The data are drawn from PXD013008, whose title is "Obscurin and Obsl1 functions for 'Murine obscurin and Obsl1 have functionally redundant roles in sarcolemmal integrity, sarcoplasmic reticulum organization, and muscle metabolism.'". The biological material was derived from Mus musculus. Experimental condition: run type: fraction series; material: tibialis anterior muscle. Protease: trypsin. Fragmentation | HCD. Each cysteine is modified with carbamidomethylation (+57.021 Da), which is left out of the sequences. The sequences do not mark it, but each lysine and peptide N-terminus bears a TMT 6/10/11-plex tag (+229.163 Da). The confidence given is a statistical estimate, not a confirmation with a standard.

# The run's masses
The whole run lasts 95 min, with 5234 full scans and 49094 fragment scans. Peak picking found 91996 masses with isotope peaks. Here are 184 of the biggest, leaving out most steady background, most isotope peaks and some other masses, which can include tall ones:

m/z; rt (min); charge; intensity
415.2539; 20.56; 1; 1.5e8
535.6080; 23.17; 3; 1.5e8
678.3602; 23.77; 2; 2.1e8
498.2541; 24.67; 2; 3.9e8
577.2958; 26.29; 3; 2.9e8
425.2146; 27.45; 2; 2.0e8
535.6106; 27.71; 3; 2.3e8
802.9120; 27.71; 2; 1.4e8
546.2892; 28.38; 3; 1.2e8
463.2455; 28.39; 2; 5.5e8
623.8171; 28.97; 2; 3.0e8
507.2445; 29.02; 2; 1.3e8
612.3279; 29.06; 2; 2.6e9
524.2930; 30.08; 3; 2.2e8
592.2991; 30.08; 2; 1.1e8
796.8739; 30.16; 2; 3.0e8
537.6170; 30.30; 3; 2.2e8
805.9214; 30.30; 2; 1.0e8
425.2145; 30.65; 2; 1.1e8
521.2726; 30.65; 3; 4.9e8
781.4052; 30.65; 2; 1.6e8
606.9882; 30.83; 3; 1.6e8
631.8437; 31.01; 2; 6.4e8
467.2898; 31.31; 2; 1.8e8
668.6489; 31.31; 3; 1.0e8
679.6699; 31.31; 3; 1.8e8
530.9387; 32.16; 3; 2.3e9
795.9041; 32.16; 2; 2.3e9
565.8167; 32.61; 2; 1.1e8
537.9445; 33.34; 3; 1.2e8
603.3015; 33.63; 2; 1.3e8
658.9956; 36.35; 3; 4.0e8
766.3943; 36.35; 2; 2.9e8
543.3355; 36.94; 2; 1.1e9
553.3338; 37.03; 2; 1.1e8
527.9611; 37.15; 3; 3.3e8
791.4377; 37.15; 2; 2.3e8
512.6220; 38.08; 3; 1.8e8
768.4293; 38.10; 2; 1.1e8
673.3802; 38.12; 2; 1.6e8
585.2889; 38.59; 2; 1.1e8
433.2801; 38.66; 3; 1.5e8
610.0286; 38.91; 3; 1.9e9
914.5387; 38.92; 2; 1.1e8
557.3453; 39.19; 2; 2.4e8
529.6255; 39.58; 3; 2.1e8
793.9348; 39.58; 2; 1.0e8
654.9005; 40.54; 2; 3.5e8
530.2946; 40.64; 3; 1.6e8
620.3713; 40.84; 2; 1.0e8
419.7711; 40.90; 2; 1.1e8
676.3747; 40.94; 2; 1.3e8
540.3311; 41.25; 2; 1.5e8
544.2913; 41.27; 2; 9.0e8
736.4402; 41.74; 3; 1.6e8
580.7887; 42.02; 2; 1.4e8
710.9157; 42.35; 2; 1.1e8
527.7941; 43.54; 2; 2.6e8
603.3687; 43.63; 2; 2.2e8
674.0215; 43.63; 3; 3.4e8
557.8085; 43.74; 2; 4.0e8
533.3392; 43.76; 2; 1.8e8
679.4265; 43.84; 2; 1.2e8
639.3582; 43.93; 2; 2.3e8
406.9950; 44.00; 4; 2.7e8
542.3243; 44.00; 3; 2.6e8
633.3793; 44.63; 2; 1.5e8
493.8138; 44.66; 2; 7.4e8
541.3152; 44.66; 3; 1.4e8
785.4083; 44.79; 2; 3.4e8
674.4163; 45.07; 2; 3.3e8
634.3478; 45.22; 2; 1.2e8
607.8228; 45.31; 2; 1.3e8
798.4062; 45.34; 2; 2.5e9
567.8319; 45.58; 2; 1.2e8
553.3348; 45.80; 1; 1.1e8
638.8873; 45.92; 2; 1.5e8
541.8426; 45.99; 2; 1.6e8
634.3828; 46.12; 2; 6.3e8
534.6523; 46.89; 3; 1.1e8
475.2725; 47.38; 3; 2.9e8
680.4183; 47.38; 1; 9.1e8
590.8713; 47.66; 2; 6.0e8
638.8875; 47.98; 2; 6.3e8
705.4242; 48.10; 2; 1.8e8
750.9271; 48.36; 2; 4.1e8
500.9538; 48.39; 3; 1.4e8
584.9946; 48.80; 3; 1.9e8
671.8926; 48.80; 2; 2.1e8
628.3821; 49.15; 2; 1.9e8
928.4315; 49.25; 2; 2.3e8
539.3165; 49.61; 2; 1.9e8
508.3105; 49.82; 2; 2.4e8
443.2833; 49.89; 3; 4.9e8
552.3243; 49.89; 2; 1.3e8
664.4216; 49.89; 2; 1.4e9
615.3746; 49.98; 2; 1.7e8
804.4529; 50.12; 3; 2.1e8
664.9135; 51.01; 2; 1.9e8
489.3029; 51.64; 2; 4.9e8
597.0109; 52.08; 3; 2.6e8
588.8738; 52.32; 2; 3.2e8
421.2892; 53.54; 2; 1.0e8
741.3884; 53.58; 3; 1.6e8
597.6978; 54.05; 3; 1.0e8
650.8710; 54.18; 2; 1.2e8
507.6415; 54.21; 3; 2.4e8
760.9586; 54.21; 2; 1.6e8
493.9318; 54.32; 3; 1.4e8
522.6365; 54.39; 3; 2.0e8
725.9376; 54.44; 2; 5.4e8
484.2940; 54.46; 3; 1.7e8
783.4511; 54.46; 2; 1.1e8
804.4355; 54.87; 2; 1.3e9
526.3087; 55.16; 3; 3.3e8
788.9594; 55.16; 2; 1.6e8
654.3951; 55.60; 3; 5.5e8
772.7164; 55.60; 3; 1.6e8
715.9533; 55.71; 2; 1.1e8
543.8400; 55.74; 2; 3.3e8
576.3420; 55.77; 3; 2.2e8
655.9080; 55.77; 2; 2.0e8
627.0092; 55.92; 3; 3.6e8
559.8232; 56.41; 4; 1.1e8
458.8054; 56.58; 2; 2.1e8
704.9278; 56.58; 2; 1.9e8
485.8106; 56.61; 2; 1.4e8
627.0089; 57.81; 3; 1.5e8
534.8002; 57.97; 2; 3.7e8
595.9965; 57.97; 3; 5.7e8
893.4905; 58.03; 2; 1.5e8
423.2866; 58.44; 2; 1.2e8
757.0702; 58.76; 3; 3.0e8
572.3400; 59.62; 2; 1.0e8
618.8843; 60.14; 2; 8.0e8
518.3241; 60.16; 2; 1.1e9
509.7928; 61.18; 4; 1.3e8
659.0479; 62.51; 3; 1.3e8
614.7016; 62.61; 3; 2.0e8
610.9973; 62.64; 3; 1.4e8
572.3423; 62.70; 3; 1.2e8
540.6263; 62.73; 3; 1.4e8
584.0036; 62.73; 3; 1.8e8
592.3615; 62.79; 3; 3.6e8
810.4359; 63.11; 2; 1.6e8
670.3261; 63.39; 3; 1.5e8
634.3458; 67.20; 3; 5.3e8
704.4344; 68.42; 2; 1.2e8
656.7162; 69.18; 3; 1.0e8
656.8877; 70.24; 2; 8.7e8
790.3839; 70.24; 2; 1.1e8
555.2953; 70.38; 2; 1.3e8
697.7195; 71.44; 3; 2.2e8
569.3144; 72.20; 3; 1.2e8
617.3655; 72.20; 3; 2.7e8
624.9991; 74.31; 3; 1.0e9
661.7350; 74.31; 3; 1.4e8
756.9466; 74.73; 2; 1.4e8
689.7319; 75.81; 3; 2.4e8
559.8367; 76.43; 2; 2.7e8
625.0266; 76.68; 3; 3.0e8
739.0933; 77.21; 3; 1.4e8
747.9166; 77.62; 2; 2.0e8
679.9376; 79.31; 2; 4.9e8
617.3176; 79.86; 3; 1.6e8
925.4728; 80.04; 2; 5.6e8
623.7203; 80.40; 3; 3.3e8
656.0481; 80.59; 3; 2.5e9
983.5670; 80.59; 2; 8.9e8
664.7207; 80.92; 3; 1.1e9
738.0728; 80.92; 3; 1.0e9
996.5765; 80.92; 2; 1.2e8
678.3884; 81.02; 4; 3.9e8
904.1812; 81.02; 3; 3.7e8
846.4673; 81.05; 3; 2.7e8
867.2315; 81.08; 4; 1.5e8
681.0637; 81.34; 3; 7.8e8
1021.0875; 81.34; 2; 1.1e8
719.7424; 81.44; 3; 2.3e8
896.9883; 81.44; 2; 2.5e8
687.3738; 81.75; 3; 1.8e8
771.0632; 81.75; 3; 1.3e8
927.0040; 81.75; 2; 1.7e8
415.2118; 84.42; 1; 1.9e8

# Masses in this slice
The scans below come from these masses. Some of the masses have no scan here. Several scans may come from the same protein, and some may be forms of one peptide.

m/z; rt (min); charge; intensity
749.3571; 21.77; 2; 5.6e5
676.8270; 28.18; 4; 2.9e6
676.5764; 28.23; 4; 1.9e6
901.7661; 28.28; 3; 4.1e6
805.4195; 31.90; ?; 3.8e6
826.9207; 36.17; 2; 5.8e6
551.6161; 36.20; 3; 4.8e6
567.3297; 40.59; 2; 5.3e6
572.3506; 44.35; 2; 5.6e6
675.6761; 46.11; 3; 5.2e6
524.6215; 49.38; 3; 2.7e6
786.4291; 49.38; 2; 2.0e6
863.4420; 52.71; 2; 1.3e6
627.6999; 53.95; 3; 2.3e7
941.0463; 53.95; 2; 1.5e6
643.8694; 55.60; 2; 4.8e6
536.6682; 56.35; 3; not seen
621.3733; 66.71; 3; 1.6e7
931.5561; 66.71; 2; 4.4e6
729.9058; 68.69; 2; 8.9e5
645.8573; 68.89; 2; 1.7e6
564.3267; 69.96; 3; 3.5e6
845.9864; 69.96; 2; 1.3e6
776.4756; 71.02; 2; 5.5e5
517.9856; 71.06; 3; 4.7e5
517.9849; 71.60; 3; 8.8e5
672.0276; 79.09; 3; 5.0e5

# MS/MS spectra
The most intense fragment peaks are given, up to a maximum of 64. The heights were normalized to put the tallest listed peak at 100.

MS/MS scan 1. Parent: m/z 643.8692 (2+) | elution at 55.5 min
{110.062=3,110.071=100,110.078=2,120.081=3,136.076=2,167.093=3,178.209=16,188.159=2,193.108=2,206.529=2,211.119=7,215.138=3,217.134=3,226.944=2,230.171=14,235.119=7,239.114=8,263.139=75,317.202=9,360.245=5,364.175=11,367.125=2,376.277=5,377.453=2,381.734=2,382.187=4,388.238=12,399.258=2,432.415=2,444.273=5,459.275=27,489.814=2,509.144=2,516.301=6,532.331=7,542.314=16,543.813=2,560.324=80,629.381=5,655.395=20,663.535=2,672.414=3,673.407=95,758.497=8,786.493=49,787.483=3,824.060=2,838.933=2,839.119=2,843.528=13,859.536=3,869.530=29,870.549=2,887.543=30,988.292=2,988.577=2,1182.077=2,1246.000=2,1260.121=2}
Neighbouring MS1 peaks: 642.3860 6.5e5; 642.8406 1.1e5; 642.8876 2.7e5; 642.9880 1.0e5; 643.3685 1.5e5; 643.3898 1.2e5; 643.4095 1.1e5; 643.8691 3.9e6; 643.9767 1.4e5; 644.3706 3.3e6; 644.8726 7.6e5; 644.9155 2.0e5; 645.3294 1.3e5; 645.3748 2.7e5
Peptide call: SAATLITHPF
Probability correct: 0.99
Ions assigned: y2 at 263.139; b1 at 317.202; b2 at 388.238; b3 at 459.275; b4 at 560.324; b5 at 673.407; b6 at 786.493; b7 at 887.543; y3-H2O at 382.187; b4-H2O at 542.314; b5-H2O at 655.395; b7-H2O at 869.530; a2 at 360.245; a4 at 532.331; a6 at 758.497; internal-TH-CO at 211.119; internal-TL at 215.138; internal-HP at 235.119; internal-TH at 239.114; internal-ATLI at 399.258; Imm-H at 110.071; Imm-F at 120.081; intact tag at 230.171

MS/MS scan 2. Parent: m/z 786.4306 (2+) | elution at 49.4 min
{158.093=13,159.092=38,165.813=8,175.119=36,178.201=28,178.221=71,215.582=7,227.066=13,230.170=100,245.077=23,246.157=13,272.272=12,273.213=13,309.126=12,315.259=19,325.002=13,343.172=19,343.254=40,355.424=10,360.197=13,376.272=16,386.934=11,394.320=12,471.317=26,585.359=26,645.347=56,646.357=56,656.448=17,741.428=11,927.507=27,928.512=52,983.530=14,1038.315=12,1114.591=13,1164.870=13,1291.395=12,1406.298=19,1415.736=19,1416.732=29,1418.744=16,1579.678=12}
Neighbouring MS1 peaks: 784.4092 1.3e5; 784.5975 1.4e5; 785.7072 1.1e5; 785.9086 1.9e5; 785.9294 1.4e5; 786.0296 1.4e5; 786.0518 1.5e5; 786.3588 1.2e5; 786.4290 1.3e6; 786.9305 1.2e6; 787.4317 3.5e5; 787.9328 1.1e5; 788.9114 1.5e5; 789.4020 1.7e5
Peptide call: LQNVGADWVNAR
Probability correct: 0.99
Ions assigned: y1 at 175.119; y2 at 246.157; y3 at 360.197; y5 at 645.347; b1 at 343.254; b2 at 471.317; b3 at 585.359; b7 at 927.507; y1-NH3 at 158.093; y3-NH3 at 343.172; a1 at 315.259; Imm-W at 159.092; intact tag at 230.170

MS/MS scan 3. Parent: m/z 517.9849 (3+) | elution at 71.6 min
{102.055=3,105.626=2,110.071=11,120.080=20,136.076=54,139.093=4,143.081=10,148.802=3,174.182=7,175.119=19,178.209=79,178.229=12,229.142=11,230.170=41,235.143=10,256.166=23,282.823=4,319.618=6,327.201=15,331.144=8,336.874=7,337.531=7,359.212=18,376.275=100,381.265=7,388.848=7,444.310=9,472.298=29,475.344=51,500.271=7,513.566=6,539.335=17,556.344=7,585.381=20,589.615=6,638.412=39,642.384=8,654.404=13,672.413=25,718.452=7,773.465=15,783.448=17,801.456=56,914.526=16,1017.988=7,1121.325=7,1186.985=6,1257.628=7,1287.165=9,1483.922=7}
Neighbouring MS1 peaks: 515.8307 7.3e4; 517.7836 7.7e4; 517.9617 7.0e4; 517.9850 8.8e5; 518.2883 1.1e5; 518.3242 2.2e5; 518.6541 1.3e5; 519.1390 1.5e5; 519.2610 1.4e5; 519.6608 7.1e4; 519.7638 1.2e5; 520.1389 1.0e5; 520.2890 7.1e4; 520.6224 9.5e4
Peptide call: ELLSELYVK
Probability correct: 0.99
Ions assigned: y1 at 376.275; y2 at 475.344; y3 at 638.412; b1 at 359.212; b2 at 472.298; b3 at 585.381; b4 at 672.413; b5 at 801.456; b4-H2O at 654.404; b5-H2O at 783.448; a5 at 773.465; Imm-E at 102.055; Imm-Y at 136.076; intact tag at 230.170

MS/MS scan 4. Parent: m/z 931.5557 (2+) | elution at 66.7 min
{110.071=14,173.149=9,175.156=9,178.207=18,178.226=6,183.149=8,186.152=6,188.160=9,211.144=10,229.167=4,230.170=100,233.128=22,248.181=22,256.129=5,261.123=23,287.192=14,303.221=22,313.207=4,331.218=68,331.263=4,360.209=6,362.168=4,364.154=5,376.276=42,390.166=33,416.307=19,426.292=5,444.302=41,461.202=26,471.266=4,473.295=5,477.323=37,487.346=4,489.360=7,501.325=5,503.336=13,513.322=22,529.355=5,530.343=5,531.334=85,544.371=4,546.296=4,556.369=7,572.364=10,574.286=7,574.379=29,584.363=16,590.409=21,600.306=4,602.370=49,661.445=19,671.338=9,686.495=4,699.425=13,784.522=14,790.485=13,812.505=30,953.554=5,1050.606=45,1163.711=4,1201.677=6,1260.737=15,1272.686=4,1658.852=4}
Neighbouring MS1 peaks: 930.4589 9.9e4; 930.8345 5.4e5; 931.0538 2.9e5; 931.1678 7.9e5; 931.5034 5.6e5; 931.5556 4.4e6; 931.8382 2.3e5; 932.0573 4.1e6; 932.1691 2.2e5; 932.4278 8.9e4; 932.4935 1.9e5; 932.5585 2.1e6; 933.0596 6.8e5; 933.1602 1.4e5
Peptide call: TISAPLPYEALTK
Probability correct: 0.99
Ions assigned: y1 at 376.276; y2 at 477.323; y3 at 590.409; y4 at 661.445; y5 at 790.485; y6 at 953.554; y7 at 1050.606; y9 at 1260.737; b1 at 331.218; b2 at 444.302; b3 at 531.334; b4 at 602.370; b5 at 699.425; b6 at 812.505; b9 at 1201.677; b2-H2O at 426.292; b3-H2O at 513.322; b4-H2O at 584.363; a1 at 303.221; a2 at 416.307; a3 at 503.336; a4 at 574.379; internal-PL-CO at 183.149; internal-PL at 211.144; internal-PY-CO at 233.128; internal-SAP at 256.129; internal-PY at 261.123; internal-PYE at 390.166; internal-PYEA at 461.202; internal-PYEAL at 574.286; internal-PLPYE at 600.306; internal-PLPYEA at 671.338; intact tag at 230.170

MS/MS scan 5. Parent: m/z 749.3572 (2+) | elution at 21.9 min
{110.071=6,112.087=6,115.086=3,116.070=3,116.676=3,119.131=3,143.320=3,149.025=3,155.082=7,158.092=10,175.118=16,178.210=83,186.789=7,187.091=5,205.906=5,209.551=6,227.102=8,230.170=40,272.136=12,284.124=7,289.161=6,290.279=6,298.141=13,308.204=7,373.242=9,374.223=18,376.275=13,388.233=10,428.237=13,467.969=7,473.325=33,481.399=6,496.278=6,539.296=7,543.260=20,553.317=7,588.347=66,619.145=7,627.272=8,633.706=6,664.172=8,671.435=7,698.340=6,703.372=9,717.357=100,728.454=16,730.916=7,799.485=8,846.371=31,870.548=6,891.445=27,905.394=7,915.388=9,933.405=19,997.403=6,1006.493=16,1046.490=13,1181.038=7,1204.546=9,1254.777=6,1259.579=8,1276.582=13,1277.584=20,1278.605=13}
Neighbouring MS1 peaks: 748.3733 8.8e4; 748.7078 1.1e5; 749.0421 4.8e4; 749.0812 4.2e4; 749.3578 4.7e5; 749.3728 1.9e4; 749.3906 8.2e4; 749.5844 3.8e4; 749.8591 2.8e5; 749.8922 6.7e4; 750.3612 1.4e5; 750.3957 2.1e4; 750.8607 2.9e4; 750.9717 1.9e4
Peptide call: M(ox)DDSTN(deam)SLVGGR
Probability correct: 0.99
Ions assigned: y1 at 175.118; y3 at 289.161; y4 at 388.233; y6 at 588.347; y7 at 703.372; y9 at 891.445; y10 at 1006.493; b7 at 997.403; y1-NH3 at 158.092; y3-NH3 at 272.136; b2-CH4SO at 428.237; b3-CH4SO at 543.260; b6-CH4SO at 846.371; b7-CH4SO at 933.405; precursor-CH4SO++ at 717.357; Imm-R-NH3 at 112.087; intact tag at 230.170

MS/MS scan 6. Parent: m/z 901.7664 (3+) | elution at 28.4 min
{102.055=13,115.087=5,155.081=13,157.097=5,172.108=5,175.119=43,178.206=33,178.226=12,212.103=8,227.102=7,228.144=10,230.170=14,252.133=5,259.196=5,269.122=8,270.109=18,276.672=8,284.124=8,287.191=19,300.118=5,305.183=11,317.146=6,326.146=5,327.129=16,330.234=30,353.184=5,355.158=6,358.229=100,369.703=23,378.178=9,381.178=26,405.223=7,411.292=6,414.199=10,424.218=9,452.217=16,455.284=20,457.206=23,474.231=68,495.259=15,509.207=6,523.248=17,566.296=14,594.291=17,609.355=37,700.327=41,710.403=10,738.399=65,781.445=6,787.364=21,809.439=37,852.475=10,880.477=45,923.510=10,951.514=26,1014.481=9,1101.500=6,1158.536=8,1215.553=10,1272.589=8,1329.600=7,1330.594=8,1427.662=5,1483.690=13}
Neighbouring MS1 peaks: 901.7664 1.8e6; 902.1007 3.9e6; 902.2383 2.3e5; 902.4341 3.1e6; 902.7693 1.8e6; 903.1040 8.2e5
Peptide call: GAPPGEAAAPGDGPGGGGSGGLSPEPSDR
Probability correct: 0.99
Ions assigned: y1 at 175.119; y4 at 474.231; y6 at 700.327; y7 at 787.364; y10 at 1014.481; y11 at 1101.500; y12 at 1158.536; y13 at 1215.553; y14 at 1272.589; y15 at 1329.600; y17 at 1483.690; b1 at 287.191; b2 at 358.229; b3 at 455.284; b5 at 609.355; b6 at 738.399; b7 at 809.439; b8 at 880.477; b9 at 951.514; y4-NH3 at 457.206; a1 at 259.196; a2 at 330.234; a6 at 710.403; a7 at 781.445; a8 at 852.475; a9 at 923.510; internal-PG at 155.081; internal-GPG at 212.103; internal-PE at 227.102; internal-PPG at 252.133; internal-GPGG at 269.122; internal-PGD at 270.109; internal-PGE at 284.124; internal-PSD at 300.118; internal-PGGGG at 326.146; internal-PGDG at 327.129; internal-PGEA at 355.158; internal-PPGE at 381.178; internal-PPGEA at 452.217; internal-PPGEAA at 523.248; Imm-E at 102.055; intact tag at 230.170; y15 isotope at 1330.594

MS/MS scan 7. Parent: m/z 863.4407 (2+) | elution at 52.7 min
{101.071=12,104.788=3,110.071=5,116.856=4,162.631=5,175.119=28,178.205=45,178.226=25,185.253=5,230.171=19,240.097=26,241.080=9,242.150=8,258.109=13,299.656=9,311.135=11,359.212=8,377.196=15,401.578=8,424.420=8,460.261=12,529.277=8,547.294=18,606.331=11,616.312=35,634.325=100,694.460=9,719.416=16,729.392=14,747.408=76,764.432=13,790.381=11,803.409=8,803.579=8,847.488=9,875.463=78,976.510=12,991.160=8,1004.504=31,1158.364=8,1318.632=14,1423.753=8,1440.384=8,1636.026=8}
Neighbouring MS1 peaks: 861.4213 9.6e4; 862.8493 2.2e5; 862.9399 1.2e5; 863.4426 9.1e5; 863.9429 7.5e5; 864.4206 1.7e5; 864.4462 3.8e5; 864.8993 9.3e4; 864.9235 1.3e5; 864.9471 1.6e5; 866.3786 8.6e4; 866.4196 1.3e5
Peptide call: ETSSLQEQADILY
Probability correct: 0.99
Ions assigned: b1 at 359.212; b2 at 460.261; b3 at 547.294; b4 at 634.325; b5 at 747.408; b6 at 875.463; b7 at 1004.504; b10 at 1318.632; b3-H2O at 529.277; b4-H2O at 616.312; b5-H2O at 729.392; a4 at 606.331; a5 at 719.416; a7 at 976.510; internal-QE-H2O at 240.097; internal-LQ at 242.150; internal-QE at 258.109; Imm-Q at 101.071; intact tag at 230.171

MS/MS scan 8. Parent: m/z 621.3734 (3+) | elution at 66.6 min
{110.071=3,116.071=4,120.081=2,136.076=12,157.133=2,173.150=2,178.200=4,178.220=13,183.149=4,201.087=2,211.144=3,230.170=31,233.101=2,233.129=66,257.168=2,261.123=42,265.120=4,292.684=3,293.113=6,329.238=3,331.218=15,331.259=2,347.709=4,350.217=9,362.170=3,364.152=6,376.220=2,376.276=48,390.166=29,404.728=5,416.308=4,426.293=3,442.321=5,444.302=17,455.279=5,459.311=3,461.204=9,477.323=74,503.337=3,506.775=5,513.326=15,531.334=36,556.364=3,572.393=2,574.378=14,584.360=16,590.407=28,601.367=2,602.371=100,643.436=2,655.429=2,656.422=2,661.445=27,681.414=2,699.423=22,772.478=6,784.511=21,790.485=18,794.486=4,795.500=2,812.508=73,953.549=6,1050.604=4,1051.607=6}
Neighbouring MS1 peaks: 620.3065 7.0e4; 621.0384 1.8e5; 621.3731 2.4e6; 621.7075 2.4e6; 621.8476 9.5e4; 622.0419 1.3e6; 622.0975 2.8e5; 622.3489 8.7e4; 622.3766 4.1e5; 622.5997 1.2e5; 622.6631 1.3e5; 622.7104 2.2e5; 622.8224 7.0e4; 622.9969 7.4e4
The same neutral mass as scan 4, in a different charge state and at about the same time. The peaks in common include that scan's b6, y1, y2, y3, y4, y5, y6 and y7.
Peptide call: TISAPLPYEALTK
Probability correct: 0.99
Ions assigned: y1 at 376.276; y2 at 477.323; y3 at 590.407; y4 at 661.445; y5 at 790.485; y6 at 953.549; y7 at 1050.604; b1 at 331.218; b2 at 444.302; b3 at 531.334; b4 at 602.371; b5 at 699.423; b6 at 812.508; y2-H2O at 459.311; y3-H2O at 572.393; y4-H2O at 643.436; y5-H2O at 772.478; b2-H2O at 426.293; b3-H2O at 513.326; b4-H2O at 584.360; b5-H2O at 681.414; a2 at 416.308; a3 at 503.337; a4 at 574.378; a6 at 784.511; internal-PL-CO at 183.149; internal-EA at 201.087; internal-PL at 211.144; internal-PY-CO at 233.129; internal-PY at 261.123; internal-YE-CO at 265.120; internal-YE at 293.113; internal-YEA at 364.152; internal-PYE at 390.166; internal-PYEA at 461.204; Imm-Y at 136.076; intact tag at 230.170

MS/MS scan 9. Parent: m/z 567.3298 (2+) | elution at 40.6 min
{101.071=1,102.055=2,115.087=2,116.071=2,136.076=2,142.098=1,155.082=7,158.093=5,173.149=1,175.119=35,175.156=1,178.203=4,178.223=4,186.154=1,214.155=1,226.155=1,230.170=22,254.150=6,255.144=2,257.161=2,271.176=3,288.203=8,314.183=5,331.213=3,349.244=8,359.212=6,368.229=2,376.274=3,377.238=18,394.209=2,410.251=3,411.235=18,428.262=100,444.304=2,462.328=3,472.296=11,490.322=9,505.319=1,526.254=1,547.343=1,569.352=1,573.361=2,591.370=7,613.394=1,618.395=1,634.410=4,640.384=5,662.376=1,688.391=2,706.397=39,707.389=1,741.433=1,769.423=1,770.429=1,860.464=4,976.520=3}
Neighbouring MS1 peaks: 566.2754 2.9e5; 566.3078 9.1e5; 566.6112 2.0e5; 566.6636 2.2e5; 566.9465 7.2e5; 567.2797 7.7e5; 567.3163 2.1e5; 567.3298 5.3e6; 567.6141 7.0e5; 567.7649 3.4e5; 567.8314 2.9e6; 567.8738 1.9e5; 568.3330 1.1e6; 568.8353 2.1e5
Peptide call: FITDPGVR
Probability correct: 0.99
Ions assigned: y1 at 175.119; y4 at 428.262; b1 at 377.238; b2 at 490.322; b3 at 591.370; b4 at 706.397; b6 at 860.464; y1-NH3 at 158.093; y2-NH3 at 257.161; y3-NH3 at 314.183; y4-H2O at 410.251; y4-NH3 at 411.235; b3-H2O at 573.361; b4-H2O at 688.391; a1 at 349.244; a2 at 462.328; internal-PG at 155.082; internal-PGV at 254.150; intact tag at 230.170

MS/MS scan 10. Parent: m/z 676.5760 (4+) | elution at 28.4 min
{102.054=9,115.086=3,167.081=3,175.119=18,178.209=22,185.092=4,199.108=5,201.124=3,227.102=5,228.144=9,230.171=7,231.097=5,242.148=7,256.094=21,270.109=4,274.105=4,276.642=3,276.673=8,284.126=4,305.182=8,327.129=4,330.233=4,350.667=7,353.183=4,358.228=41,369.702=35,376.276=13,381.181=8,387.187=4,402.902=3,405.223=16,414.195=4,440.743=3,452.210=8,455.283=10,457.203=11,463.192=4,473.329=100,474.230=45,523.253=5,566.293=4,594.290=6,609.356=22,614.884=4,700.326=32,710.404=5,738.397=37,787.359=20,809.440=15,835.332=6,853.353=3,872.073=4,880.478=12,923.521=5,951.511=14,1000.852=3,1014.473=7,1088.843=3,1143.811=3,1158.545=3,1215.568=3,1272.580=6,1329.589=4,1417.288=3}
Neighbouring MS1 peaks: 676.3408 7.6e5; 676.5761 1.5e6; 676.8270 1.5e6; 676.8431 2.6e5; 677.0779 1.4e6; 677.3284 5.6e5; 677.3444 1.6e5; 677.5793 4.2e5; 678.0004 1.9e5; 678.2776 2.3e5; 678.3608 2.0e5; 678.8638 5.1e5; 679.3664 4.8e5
Same neutral mass as scan 6, in a different charge state and at about the same time. Recurring here: that scan's b9, y1, y4, y6, y7, y12, y13 and y14.
Peptide call: GAPPGEAAAPGDGPGGGGSGGLSPEPSDR
Probability correct: 0.99
Ions assigned: y1 at 175.119; y4 at 474.230; y6 at 700.326; y6++ at 350.667; y7 at 787.359; y12 at 1158.545; y13 at 1215.568; y14 at 1272.580; b2 at 358.228; b3 at 455.283; b5 at 609.356; b6 at 738.397; b7 at 809.440; b8 at 880.478; b9 at 951.511; y4-NH3 at 457.203; a2 at 330.233; a6 at 710.404; a9 at 923.521; internal-SP-H2O at 167.081; internal-SP at 185.092; internal-PE-CO at 199.108; internal-LS at 201.124; internal-PE at 227.102; internal-PGD at 270.109; internal-PGE at 284.126; internal-PGDG at 327.129; internal-PPGEAA at 523.253; Imm-E at 102.054; intact tag at 230.171

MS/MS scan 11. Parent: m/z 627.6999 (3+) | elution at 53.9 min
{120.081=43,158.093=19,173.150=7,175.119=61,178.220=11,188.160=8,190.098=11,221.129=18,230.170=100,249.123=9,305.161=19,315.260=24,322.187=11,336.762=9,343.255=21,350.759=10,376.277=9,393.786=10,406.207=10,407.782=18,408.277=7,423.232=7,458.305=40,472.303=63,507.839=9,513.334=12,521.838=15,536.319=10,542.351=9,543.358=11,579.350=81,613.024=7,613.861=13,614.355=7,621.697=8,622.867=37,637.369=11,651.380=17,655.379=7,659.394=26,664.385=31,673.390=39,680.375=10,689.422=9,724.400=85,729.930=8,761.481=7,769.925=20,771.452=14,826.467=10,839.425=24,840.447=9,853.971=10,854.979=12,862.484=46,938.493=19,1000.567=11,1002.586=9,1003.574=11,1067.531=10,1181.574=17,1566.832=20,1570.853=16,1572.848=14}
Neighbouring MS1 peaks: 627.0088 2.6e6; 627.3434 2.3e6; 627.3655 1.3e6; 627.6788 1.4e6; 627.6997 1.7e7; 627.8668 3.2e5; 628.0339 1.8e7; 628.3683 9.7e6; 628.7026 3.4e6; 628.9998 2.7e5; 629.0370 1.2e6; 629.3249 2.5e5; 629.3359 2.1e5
Peptide call: IKNEVDSTLTFR
Probability correct: 0.99
Ions assigned: y1 at 175.119; y2 at 322.187; y3 at 423.232; y4 at 536.319; y5 at 637.369; y6 at 724.400; y7 at 839.425; y8 at 938.493; y9 at 1067.531; y10 at 1181.574; y11++ at 769.925; b1 at 343.255; b2++ at 350.759; b3++ at 407.782; b4++ at 472.303; b5++ at 521.838; b6++ at 579.350; b7++ at 622.867; b8++ at 673.390; b9++ at 729.930; y1-NH3 at 158.093; y2-NH3 at 305.161; y3-NH3 at 406.207; b7-H2O++ at 613.861; b7-NH3++ at 614.355; b8-H2O++ at 664.385; b10-H2O++ at 771.452; a1 at 315.260; precursor-H2O+++ at 621.697; internal-TF-CO at 221.129; internal-TF at 249.123; Imm-F at 120.081; intact tag at 230.170

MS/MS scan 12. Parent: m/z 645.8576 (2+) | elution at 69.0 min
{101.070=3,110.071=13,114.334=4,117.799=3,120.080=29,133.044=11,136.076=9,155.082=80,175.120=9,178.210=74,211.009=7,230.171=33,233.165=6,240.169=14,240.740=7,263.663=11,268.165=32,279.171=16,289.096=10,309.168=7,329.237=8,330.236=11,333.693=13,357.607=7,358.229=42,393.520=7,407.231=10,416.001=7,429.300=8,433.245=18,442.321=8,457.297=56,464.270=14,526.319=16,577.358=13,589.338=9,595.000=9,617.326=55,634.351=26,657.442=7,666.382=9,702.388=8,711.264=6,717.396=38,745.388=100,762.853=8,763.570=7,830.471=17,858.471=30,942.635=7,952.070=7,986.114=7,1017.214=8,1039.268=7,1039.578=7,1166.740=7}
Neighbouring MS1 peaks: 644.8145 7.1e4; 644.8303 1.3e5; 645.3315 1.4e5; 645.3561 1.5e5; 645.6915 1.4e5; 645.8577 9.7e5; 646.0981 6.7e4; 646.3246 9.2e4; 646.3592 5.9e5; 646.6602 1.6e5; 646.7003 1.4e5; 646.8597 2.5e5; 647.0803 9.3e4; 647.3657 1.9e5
Peptide call: QVCQLPGLF
Probability correct: 0.98
Ions assigned: y2 at 279.171; y4 at 433.245; b1 at 358.229; b2 at 457.297; b3 at 617.326; b4 at 745.388; b5 at 858.471; a1 at 330.236; a2 at 429.300; a3 at 589.338; a4 at 717.396; a5 at 830.471; internal-LPG at 268.165; Imm-Q at 101.070; Imm-F at 120.080; Imm-C(cam) at 133.044; intact tag at 230.171

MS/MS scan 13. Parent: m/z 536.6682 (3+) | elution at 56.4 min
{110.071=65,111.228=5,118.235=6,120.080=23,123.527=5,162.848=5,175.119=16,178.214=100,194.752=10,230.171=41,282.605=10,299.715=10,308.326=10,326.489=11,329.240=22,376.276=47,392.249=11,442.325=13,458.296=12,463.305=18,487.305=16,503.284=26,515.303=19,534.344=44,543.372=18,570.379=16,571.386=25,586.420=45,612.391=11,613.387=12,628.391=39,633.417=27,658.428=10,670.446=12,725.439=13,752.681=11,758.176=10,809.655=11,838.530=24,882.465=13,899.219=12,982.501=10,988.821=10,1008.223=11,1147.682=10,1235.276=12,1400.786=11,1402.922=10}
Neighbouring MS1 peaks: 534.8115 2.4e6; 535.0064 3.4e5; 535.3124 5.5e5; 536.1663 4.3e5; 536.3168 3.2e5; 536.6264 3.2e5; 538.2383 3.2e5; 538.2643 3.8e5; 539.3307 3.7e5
Peptide call: DGLLPLHVASK
Probability correct: 0.99
Ions assigned: y1 at 376.276; y2 at 463.305; y3 at 534.344; y4 at 633.417; b3 at 515.303; b4 at 628.391; b5 at 725.439; b6 at 838.530; a3 at 487.305; Imm-H at 110.071; intact tag at 230.171

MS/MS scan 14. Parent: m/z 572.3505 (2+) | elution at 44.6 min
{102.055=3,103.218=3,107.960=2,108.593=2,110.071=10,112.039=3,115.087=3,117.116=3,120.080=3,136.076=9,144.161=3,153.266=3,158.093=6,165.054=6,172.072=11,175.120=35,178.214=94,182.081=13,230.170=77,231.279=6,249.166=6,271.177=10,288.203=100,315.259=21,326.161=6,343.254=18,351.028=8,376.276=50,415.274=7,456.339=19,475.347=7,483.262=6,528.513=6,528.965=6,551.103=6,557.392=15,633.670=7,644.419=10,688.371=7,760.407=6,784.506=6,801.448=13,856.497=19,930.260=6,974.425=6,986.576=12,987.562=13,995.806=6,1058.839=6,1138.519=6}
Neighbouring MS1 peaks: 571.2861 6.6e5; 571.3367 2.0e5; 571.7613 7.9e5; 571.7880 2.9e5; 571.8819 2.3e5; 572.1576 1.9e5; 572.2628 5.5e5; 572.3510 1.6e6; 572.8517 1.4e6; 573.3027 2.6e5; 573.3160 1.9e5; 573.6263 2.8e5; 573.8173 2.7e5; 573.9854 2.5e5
Peptide call: LLSPESLR
Probability correct: 0.90
Ions assigned: y1 at 175.120; y2 at 288.203; y6 at 688.371; y7 at 801.448; b1 at 343.254; b2 at 456.339; b6 at 856.497; y1-NH3 at 158.093; y2-NH3 at 271.177; a1 at 315.259; Imm-E at 102.055; intact tag at 230.170

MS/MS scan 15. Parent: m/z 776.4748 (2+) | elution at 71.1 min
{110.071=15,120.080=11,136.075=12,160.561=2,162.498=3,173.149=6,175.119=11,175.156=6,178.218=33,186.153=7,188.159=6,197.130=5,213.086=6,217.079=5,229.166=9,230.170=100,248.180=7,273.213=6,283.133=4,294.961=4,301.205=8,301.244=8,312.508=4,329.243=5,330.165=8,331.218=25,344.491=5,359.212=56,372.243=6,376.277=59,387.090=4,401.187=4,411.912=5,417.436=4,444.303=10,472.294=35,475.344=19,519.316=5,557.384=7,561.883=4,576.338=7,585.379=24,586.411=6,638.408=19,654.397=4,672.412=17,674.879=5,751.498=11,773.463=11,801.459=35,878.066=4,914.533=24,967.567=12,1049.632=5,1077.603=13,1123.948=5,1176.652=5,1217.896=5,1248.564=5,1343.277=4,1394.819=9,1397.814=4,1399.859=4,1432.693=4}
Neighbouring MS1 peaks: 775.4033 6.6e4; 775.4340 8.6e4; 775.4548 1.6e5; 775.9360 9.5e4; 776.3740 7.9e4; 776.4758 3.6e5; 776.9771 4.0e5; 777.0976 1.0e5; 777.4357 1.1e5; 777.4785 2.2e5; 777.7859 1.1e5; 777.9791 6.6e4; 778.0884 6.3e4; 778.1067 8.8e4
Same neutral mass as scan 3, in a different charge state. Shared peaks include scan 3's b1, b2, b3, b4, b5, y1, y2 and y3.
Peptide call: ELLSELYVK
Probability correct: 0.99
Ions assigned: y1 at 376.277; y2 at 475.344; y3 at 638.408; y4 at 751.498; y6 at 967.567; b1 at 359.212; b2 at 472.294; b3 at 585.379; b4 at 672.412; b5 at 801.459; b6 at 914.533; b7 at 1077.603; b8 at 1176.652; b4-H2O at 654.397; a1 at 331.218; a2 at 444.303; a3 at 557.384; a5 at 773.463; internal-LSE at 330.165; Imm-Y at 136.075; intact tag at 230.170

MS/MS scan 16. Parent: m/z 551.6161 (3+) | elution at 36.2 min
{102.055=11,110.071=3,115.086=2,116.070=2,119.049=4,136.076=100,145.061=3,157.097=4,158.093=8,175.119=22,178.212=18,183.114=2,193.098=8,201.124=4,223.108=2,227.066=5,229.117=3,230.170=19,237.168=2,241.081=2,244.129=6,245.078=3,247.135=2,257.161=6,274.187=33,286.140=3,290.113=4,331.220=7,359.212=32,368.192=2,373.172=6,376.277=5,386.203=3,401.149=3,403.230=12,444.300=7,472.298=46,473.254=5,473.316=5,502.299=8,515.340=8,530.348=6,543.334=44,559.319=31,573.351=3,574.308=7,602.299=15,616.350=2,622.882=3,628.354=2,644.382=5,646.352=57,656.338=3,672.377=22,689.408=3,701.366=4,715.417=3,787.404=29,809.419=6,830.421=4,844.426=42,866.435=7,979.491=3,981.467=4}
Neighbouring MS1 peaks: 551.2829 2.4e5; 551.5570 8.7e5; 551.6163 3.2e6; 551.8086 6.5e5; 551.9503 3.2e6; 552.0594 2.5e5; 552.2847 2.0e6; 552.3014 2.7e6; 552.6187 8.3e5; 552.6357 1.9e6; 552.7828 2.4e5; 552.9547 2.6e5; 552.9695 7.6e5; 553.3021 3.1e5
Peptide call: ELAEDGYSGVEVR
Probability correct: 0.99
Ions assigned: y1 at 175.119; y2 at 274.187; y3 at 403.230; y4 at 502.299; y5 at 559.319; y6 at 646.352; y7 at 809.419; y8 at 866.435; y9 at 981.467; b1 at 359.212; b2 at 472.298; b3 at 543.334; b4 at 672.377; b5 at 787.404; b6 at 844.426; y1-NH3 at 158.093; y2-NH3 at 257.161; y3-NH3 at 386.203; a1 at 331.220; a2 at 444.300; a3 at 515.340; a4 at 644.382; internal-SG at 145.061; internal-GV at 157.097; internal-VE-CO at 201.124; internal-ED-H2O at 227.066; internal-VE at 229.117; internal-SGV at 244.129; internal-ED at 245.078; internal-GVE at 286.140; internal-SGVE at 373.172; Imm-E at 102.055; Imm-Y at 136.076; intact tag at 230.170

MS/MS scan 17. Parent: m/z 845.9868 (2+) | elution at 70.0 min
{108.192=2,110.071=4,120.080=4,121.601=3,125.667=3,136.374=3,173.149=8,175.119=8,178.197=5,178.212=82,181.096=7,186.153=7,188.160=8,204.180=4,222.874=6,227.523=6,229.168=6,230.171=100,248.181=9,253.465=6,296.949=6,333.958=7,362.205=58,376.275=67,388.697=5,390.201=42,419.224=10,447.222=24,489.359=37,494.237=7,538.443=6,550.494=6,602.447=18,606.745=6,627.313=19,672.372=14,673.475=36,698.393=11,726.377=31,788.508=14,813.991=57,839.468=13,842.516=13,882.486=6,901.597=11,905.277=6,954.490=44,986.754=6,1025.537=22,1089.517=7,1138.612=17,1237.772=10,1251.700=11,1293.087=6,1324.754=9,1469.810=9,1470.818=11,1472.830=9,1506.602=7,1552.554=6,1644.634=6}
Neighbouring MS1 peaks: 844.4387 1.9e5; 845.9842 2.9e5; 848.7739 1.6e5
Peptide call: CGPM(ox)VLDALIK
Probability correct: 0.99
Ions assigned: y1 at 376.275; y2 at 489.359; y3 at 602.447; y4 at 673.475; y5 at 788.508; y6 at 901.597; b1 at 390.201; b2 at 447.222; b8 at 1089.517; y10-CH4SO at 1237.772; b4-CH4SO at 627.313; b5-CH4SO at 726.377; b6-CH4SO at 839.468; b7-CH4SO at 954.490; b9-CH4SO at 1138.612; b10-CH4SO at 1251.700; a1 at 362.205; a2 at 419.224; precursor-CH4SO++ at 813.991; intact tag at 230.171

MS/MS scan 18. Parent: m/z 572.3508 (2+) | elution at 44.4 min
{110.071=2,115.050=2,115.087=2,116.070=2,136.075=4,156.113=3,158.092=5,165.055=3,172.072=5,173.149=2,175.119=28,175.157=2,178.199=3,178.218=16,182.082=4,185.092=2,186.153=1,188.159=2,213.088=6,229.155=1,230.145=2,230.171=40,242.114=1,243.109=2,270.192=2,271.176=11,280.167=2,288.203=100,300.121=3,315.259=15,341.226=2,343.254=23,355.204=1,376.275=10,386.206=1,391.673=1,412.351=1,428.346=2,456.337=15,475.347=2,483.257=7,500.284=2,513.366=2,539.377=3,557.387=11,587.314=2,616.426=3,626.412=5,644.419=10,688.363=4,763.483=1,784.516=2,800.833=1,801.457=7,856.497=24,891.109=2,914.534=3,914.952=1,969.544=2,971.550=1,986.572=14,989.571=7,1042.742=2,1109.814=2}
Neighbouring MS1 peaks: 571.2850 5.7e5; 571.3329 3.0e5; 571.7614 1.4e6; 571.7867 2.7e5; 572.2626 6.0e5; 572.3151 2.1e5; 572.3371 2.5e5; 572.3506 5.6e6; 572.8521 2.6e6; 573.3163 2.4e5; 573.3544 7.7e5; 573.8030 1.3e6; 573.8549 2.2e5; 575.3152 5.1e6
Same precursor as scan 14 and at about the same time. Recurring here: that scan's b1, b2, b6, y1, y2 and y6.
Peptide call: LLSPESLR
Probability correct: 0.80
Could also be: something unlisted, 0.20
Ions assigned: y1 at 175.119; y2 at 288.203; y6 at 688.363; b1 at 343.254; b2 at 456.337; b6 at 856.497; y1-NH3 at 158.092; y2-H2O at 270.192; y2-NH3 at 271.176; a1 at 315.259; a2 at 428.346; internal-SP at 185.092; intact tag at 230.171

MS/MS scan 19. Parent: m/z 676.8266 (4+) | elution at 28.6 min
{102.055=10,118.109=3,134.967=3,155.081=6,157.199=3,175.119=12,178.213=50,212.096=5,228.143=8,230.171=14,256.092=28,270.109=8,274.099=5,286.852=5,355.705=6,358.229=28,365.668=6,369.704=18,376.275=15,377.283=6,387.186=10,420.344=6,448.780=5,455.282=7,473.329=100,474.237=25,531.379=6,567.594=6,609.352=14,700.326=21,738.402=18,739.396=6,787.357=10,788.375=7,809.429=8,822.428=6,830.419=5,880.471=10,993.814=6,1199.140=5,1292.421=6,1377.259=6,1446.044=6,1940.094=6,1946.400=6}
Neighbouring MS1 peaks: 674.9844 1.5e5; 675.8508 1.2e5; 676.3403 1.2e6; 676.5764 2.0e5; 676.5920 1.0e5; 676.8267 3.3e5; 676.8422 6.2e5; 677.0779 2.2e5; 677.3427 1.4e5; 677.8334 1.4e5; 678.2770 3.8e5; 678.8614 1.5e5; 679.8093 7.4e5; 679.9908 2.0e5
Peptide call: GAPPGEAAAPGDGPGGGGSGGLSPEPSDR selected as M+1
Probability correct: 0.90
Ions assigned: y1 at 175.119; y4 at 474.237; y6 at 700.326; y7 at 787.357; b2 at 358.229; b3 at 455.282; b5 at 609.352; b6 at 738.402; b7 at 809.429; b8 at 880.471; internal-PGD at 270.109; Imm-E at 102.055; intact tag at 230.171

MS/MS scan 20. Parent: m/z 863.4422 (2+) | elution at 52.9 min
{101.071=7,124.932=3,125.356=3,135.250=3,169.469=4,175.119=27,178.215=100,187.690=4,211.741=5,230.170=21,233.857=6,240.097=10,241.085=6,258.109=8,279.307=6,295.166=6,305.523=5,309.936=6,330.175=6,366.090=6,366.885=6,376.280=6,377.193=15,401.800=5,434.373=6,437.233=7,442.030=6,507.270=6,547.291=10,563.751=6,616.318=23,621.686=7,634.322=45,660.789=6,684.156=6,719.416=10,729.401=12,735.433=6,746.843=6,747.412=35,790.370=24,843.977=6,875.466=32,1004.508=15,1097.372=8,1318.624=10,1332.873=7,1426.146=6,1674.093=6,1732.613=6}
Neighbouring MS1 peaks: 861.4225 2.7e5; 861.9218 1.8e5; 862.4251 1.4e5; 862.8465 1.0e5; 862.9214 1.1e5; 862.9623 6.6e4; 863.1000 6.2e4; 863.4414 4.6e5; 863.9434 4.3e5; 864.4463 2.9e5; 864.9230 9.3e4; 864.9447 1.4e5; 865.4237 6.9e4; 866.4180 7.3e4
Same precursor as scan 7 and at about the same time. Shared peaks include that scan's b3, b4, b5, b6, b7 and b10.
Peptide call: ETSSLQEQADILY
Probability correct: 0.99
Ions assigned: y2 at 295.166; b3 at 547.291; b4 at 634.322; b5 at 747.412; b6 at 875.466; b7 at 1004.508; b10 at 1318.624; b4-H2O at 616.318; b5-H2O at 729.401; a5 at 719.416; Imm-Q at 101.071; intact tag at 230.170

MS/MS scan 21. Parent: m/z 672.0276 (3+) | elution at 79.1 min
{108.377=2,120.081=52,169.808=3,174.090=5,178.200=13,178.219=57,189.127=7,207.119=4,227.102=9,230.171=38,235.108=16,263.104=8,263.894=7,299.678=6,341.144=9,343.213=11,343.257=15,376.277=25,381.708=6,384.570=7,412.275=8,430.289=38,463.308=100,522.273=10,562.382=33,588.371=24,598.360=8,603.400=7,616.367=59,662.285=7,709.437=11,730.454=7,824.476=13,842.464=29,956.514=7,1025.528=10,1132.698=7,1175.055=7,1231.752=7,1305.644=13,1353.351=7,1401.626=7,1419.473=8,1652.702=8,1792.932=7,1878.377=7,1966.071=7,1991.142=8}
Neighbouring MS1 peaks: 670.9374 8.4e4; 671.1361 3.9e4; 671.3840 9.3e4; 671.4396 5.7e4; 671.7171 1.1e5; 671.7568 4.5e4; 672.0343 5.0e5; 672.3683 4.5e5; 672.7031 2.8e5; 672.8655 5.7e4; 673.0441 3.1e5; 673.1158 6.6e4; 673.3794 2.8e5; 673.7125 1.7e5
Peptide call: ISWPENSFDFVSK
Probability correct: 0.99
Ions assigned: y1 at 376.277; y2 at 463.308; y3 at 562.382; y4 at 709.437; y5 at 824.476; b1 at 343.257; b2 at 430.289; b3 at 616.367; b5 at 842.464; b6 at 956.514; b9 at 1305.644; b2-H2O at 412.275; b3-H2O at 598.360; b7-H2O at 1025.528; a3 at 588.371; internal-PE at 227.102; internal-SF at 235.108; internal-FD at 263.104; Imm-F at 120.081; intact tag at 230.171

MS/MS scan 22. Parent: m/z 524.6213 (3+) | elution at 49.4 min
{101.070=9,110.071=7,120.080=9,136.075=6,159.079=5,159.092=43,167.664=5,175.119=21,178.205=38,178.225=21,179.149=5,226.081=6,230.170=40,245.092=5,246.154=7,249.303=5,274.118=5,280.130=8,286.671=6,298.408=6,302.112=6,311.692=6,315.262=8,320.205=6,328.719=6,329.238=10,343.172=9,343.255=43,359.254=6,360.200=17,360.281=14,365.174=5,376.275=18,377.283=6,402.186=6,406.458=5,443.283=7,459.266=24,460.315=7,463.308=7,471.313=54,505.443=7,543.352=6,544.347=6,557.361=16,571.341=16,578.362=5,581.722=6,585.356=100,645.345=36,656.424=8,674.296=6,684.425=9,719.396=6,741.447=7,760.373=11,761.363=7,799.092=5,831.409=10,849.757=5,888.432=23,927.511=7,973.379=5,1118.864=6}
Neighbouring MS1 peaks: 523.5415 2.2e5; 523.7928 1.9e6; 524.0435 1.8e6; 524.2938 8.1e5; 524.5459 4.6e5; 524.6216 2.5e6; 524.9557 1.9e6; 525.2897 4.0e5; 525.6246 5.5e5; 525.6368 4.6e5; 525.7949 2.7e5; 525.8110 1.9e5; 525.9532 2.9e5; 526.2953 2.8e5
The same neutral mass as scan 2, at another charge and at about the same time. Recurring here: that scan's b1, b2, b3, b7, y1, y2, y3 and y5.
Peptide call: LQNVGADWVNAR
Probability correct: 0.99
Ions assigned: y1 at 175.119; y2 at 246.154; y3 at 360.200; y4 at 459.266; y5 at 645.345; y6 at 760.373; y7 at 831.409; y8 at 888.432; b1 at 343.255; b2 at 471.313; b3 at 585.356; b4 at 684.425; b5 at 741.447; b7 at 927.511; y3-NH3 at 343.172; a1 at 315.262; a3 at 557.361; internal-DW-CO at 274.118; internal-DW at 302.112; Imm-Q at 101.070; Imm-W at 159.092; intact tag at 230.170

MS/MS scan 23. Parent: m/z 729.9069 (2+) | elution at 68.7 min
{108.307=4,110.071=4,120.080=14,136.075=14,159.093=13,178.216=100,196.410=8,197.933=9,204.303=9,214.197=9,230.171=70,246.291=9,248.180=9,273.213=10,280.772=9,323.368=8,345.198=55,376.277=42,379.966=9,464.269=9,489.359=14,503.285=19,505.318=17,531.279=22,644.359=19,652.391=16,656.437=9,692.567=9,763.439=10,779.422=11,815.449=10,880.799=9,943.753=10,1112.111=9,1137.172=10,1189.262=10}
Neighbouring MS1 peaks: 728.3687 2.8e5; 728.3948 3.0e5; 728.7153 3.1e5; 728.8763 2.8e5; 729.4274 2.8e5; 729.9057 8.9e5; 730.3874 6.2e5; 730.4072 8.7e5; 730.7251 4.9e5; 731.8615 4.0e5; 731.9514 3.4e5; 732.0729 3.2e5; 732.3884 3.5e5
Peptide call: DWLYFEK
Probability correct: 0.99
Ions assigned: y1 at 376.277; y2 at 505.318; y3 at 652.391; y4 at 815.449; b1 at 345.198; b2 at 531.279; b3 at 644.359; a2 at 503.285; Imm-F at 120.080; Imm-Y at 136.075; Imm-W at 159.093; intact tag at 230.171

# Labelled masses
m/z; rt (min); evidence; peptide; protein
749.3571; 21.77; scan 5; M(ox)DDSTN(deam)SLVGGR; Stbd1
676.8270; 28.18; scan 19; GAPPGEAAAPGDGPGGGGSGGLSPEPSDR selected as M+1; Stbd1
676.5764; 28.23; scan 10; GAPPGEAAAPGDGPGGGGSGGLSPEPSDR; Stbd1
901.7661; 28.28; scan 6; GAPPGEAAAPGDGPGGGGSGGLSPEPSDR; Stbd1
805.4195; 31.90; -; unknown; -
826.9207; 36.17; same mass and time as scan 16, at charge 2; ELAEDGYSGVEVR; Rps3
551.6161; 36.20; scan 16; ELAEDGYSGVEVR; Rps3
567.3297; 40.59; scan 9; FITDPGVR; Hspa12b
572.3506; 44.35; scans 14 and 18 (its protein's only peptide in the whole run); LLSPESLR; Nme8 (rests on one peptide)
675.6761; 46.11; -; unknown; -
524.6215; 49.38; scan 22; LQNVGADWVNAR; Stbd1
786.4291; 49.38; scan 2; LQNVGADWVNAR; Stbd1
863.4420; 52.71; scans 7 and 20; ETSSLQEQADILY; Phka1
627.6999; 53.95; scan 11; IKNEVDSTLTFR; Sdhb
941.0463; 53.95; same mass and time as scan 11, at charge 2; IKNEVDSTLTFR; Sdhb
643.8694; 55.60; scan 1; SAATLITHPF; Mtch2
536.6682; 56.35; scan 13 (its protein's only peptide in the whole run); DGLLPLHVASK; Asb2 (rests on one peptide)
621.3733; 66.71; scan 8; TISAPLPYEALTK; Phka1
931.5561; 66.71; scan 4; TISAPLPYEALTK; Phka1
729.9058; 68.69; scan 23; DWLYFEK; Hspa12b
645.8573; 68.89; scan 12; QVCQLPGLF; Mtch2
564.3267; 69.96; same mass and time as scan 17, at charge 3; CGPM(ox)VLDALIK; Sdhb
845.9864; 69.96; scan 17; CGPM(ox)VLDALIK; Sdhb
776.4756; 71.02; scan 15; ELLSELYVK; Phka1
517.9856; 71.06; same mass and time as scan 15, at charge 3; ELLSELYVK; Phka1
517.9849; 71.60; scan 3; ELLSELYVK; Phka1
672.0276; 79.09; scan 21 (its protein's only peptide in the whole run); ISWPENSFDFVSK; Serhl (rests on one peptide)

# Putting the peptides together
- Scans 1 and 12: 2 peptides of Mitochondrial carrier homolog 2 (Mtch2, Q791V5). These scans cover residues 47-55 and 132-141 of its 303 residues.
- Scans 2, 5, 6, 10, 19 and 22: 3 peptides of Starch-binding domain-containing protein 1 (Stbd1, Q8C7E7). These scans cover residues 42-70, 102-113 and 217-228 of its 338 residues.
- Scans 3, 4, 7, 8, 15 and 20: 3 peptides of Phosphorylase b kinase regulatory subunit alpha, skeletal muscle isoform (Phka1, P18826). These scans cover residues 773-785, 809-817 and 867-879 of its 1241 residues.
- Scans 9 and 23: 2 peptides of Heat shock 70 kDa protein 12B (Hspa12b, Q9CZJ2). These scans cover residues 136-142 and 618-625 of its 685 residues.
- Scans 11 and 17: 2 peptides of Succinate dehydrogenase [ubiquinone] iron-sulfur subunit, mitochondrial (Sdhb, Q9CQA3). These scans cover residues 70-92 of its 282 residues.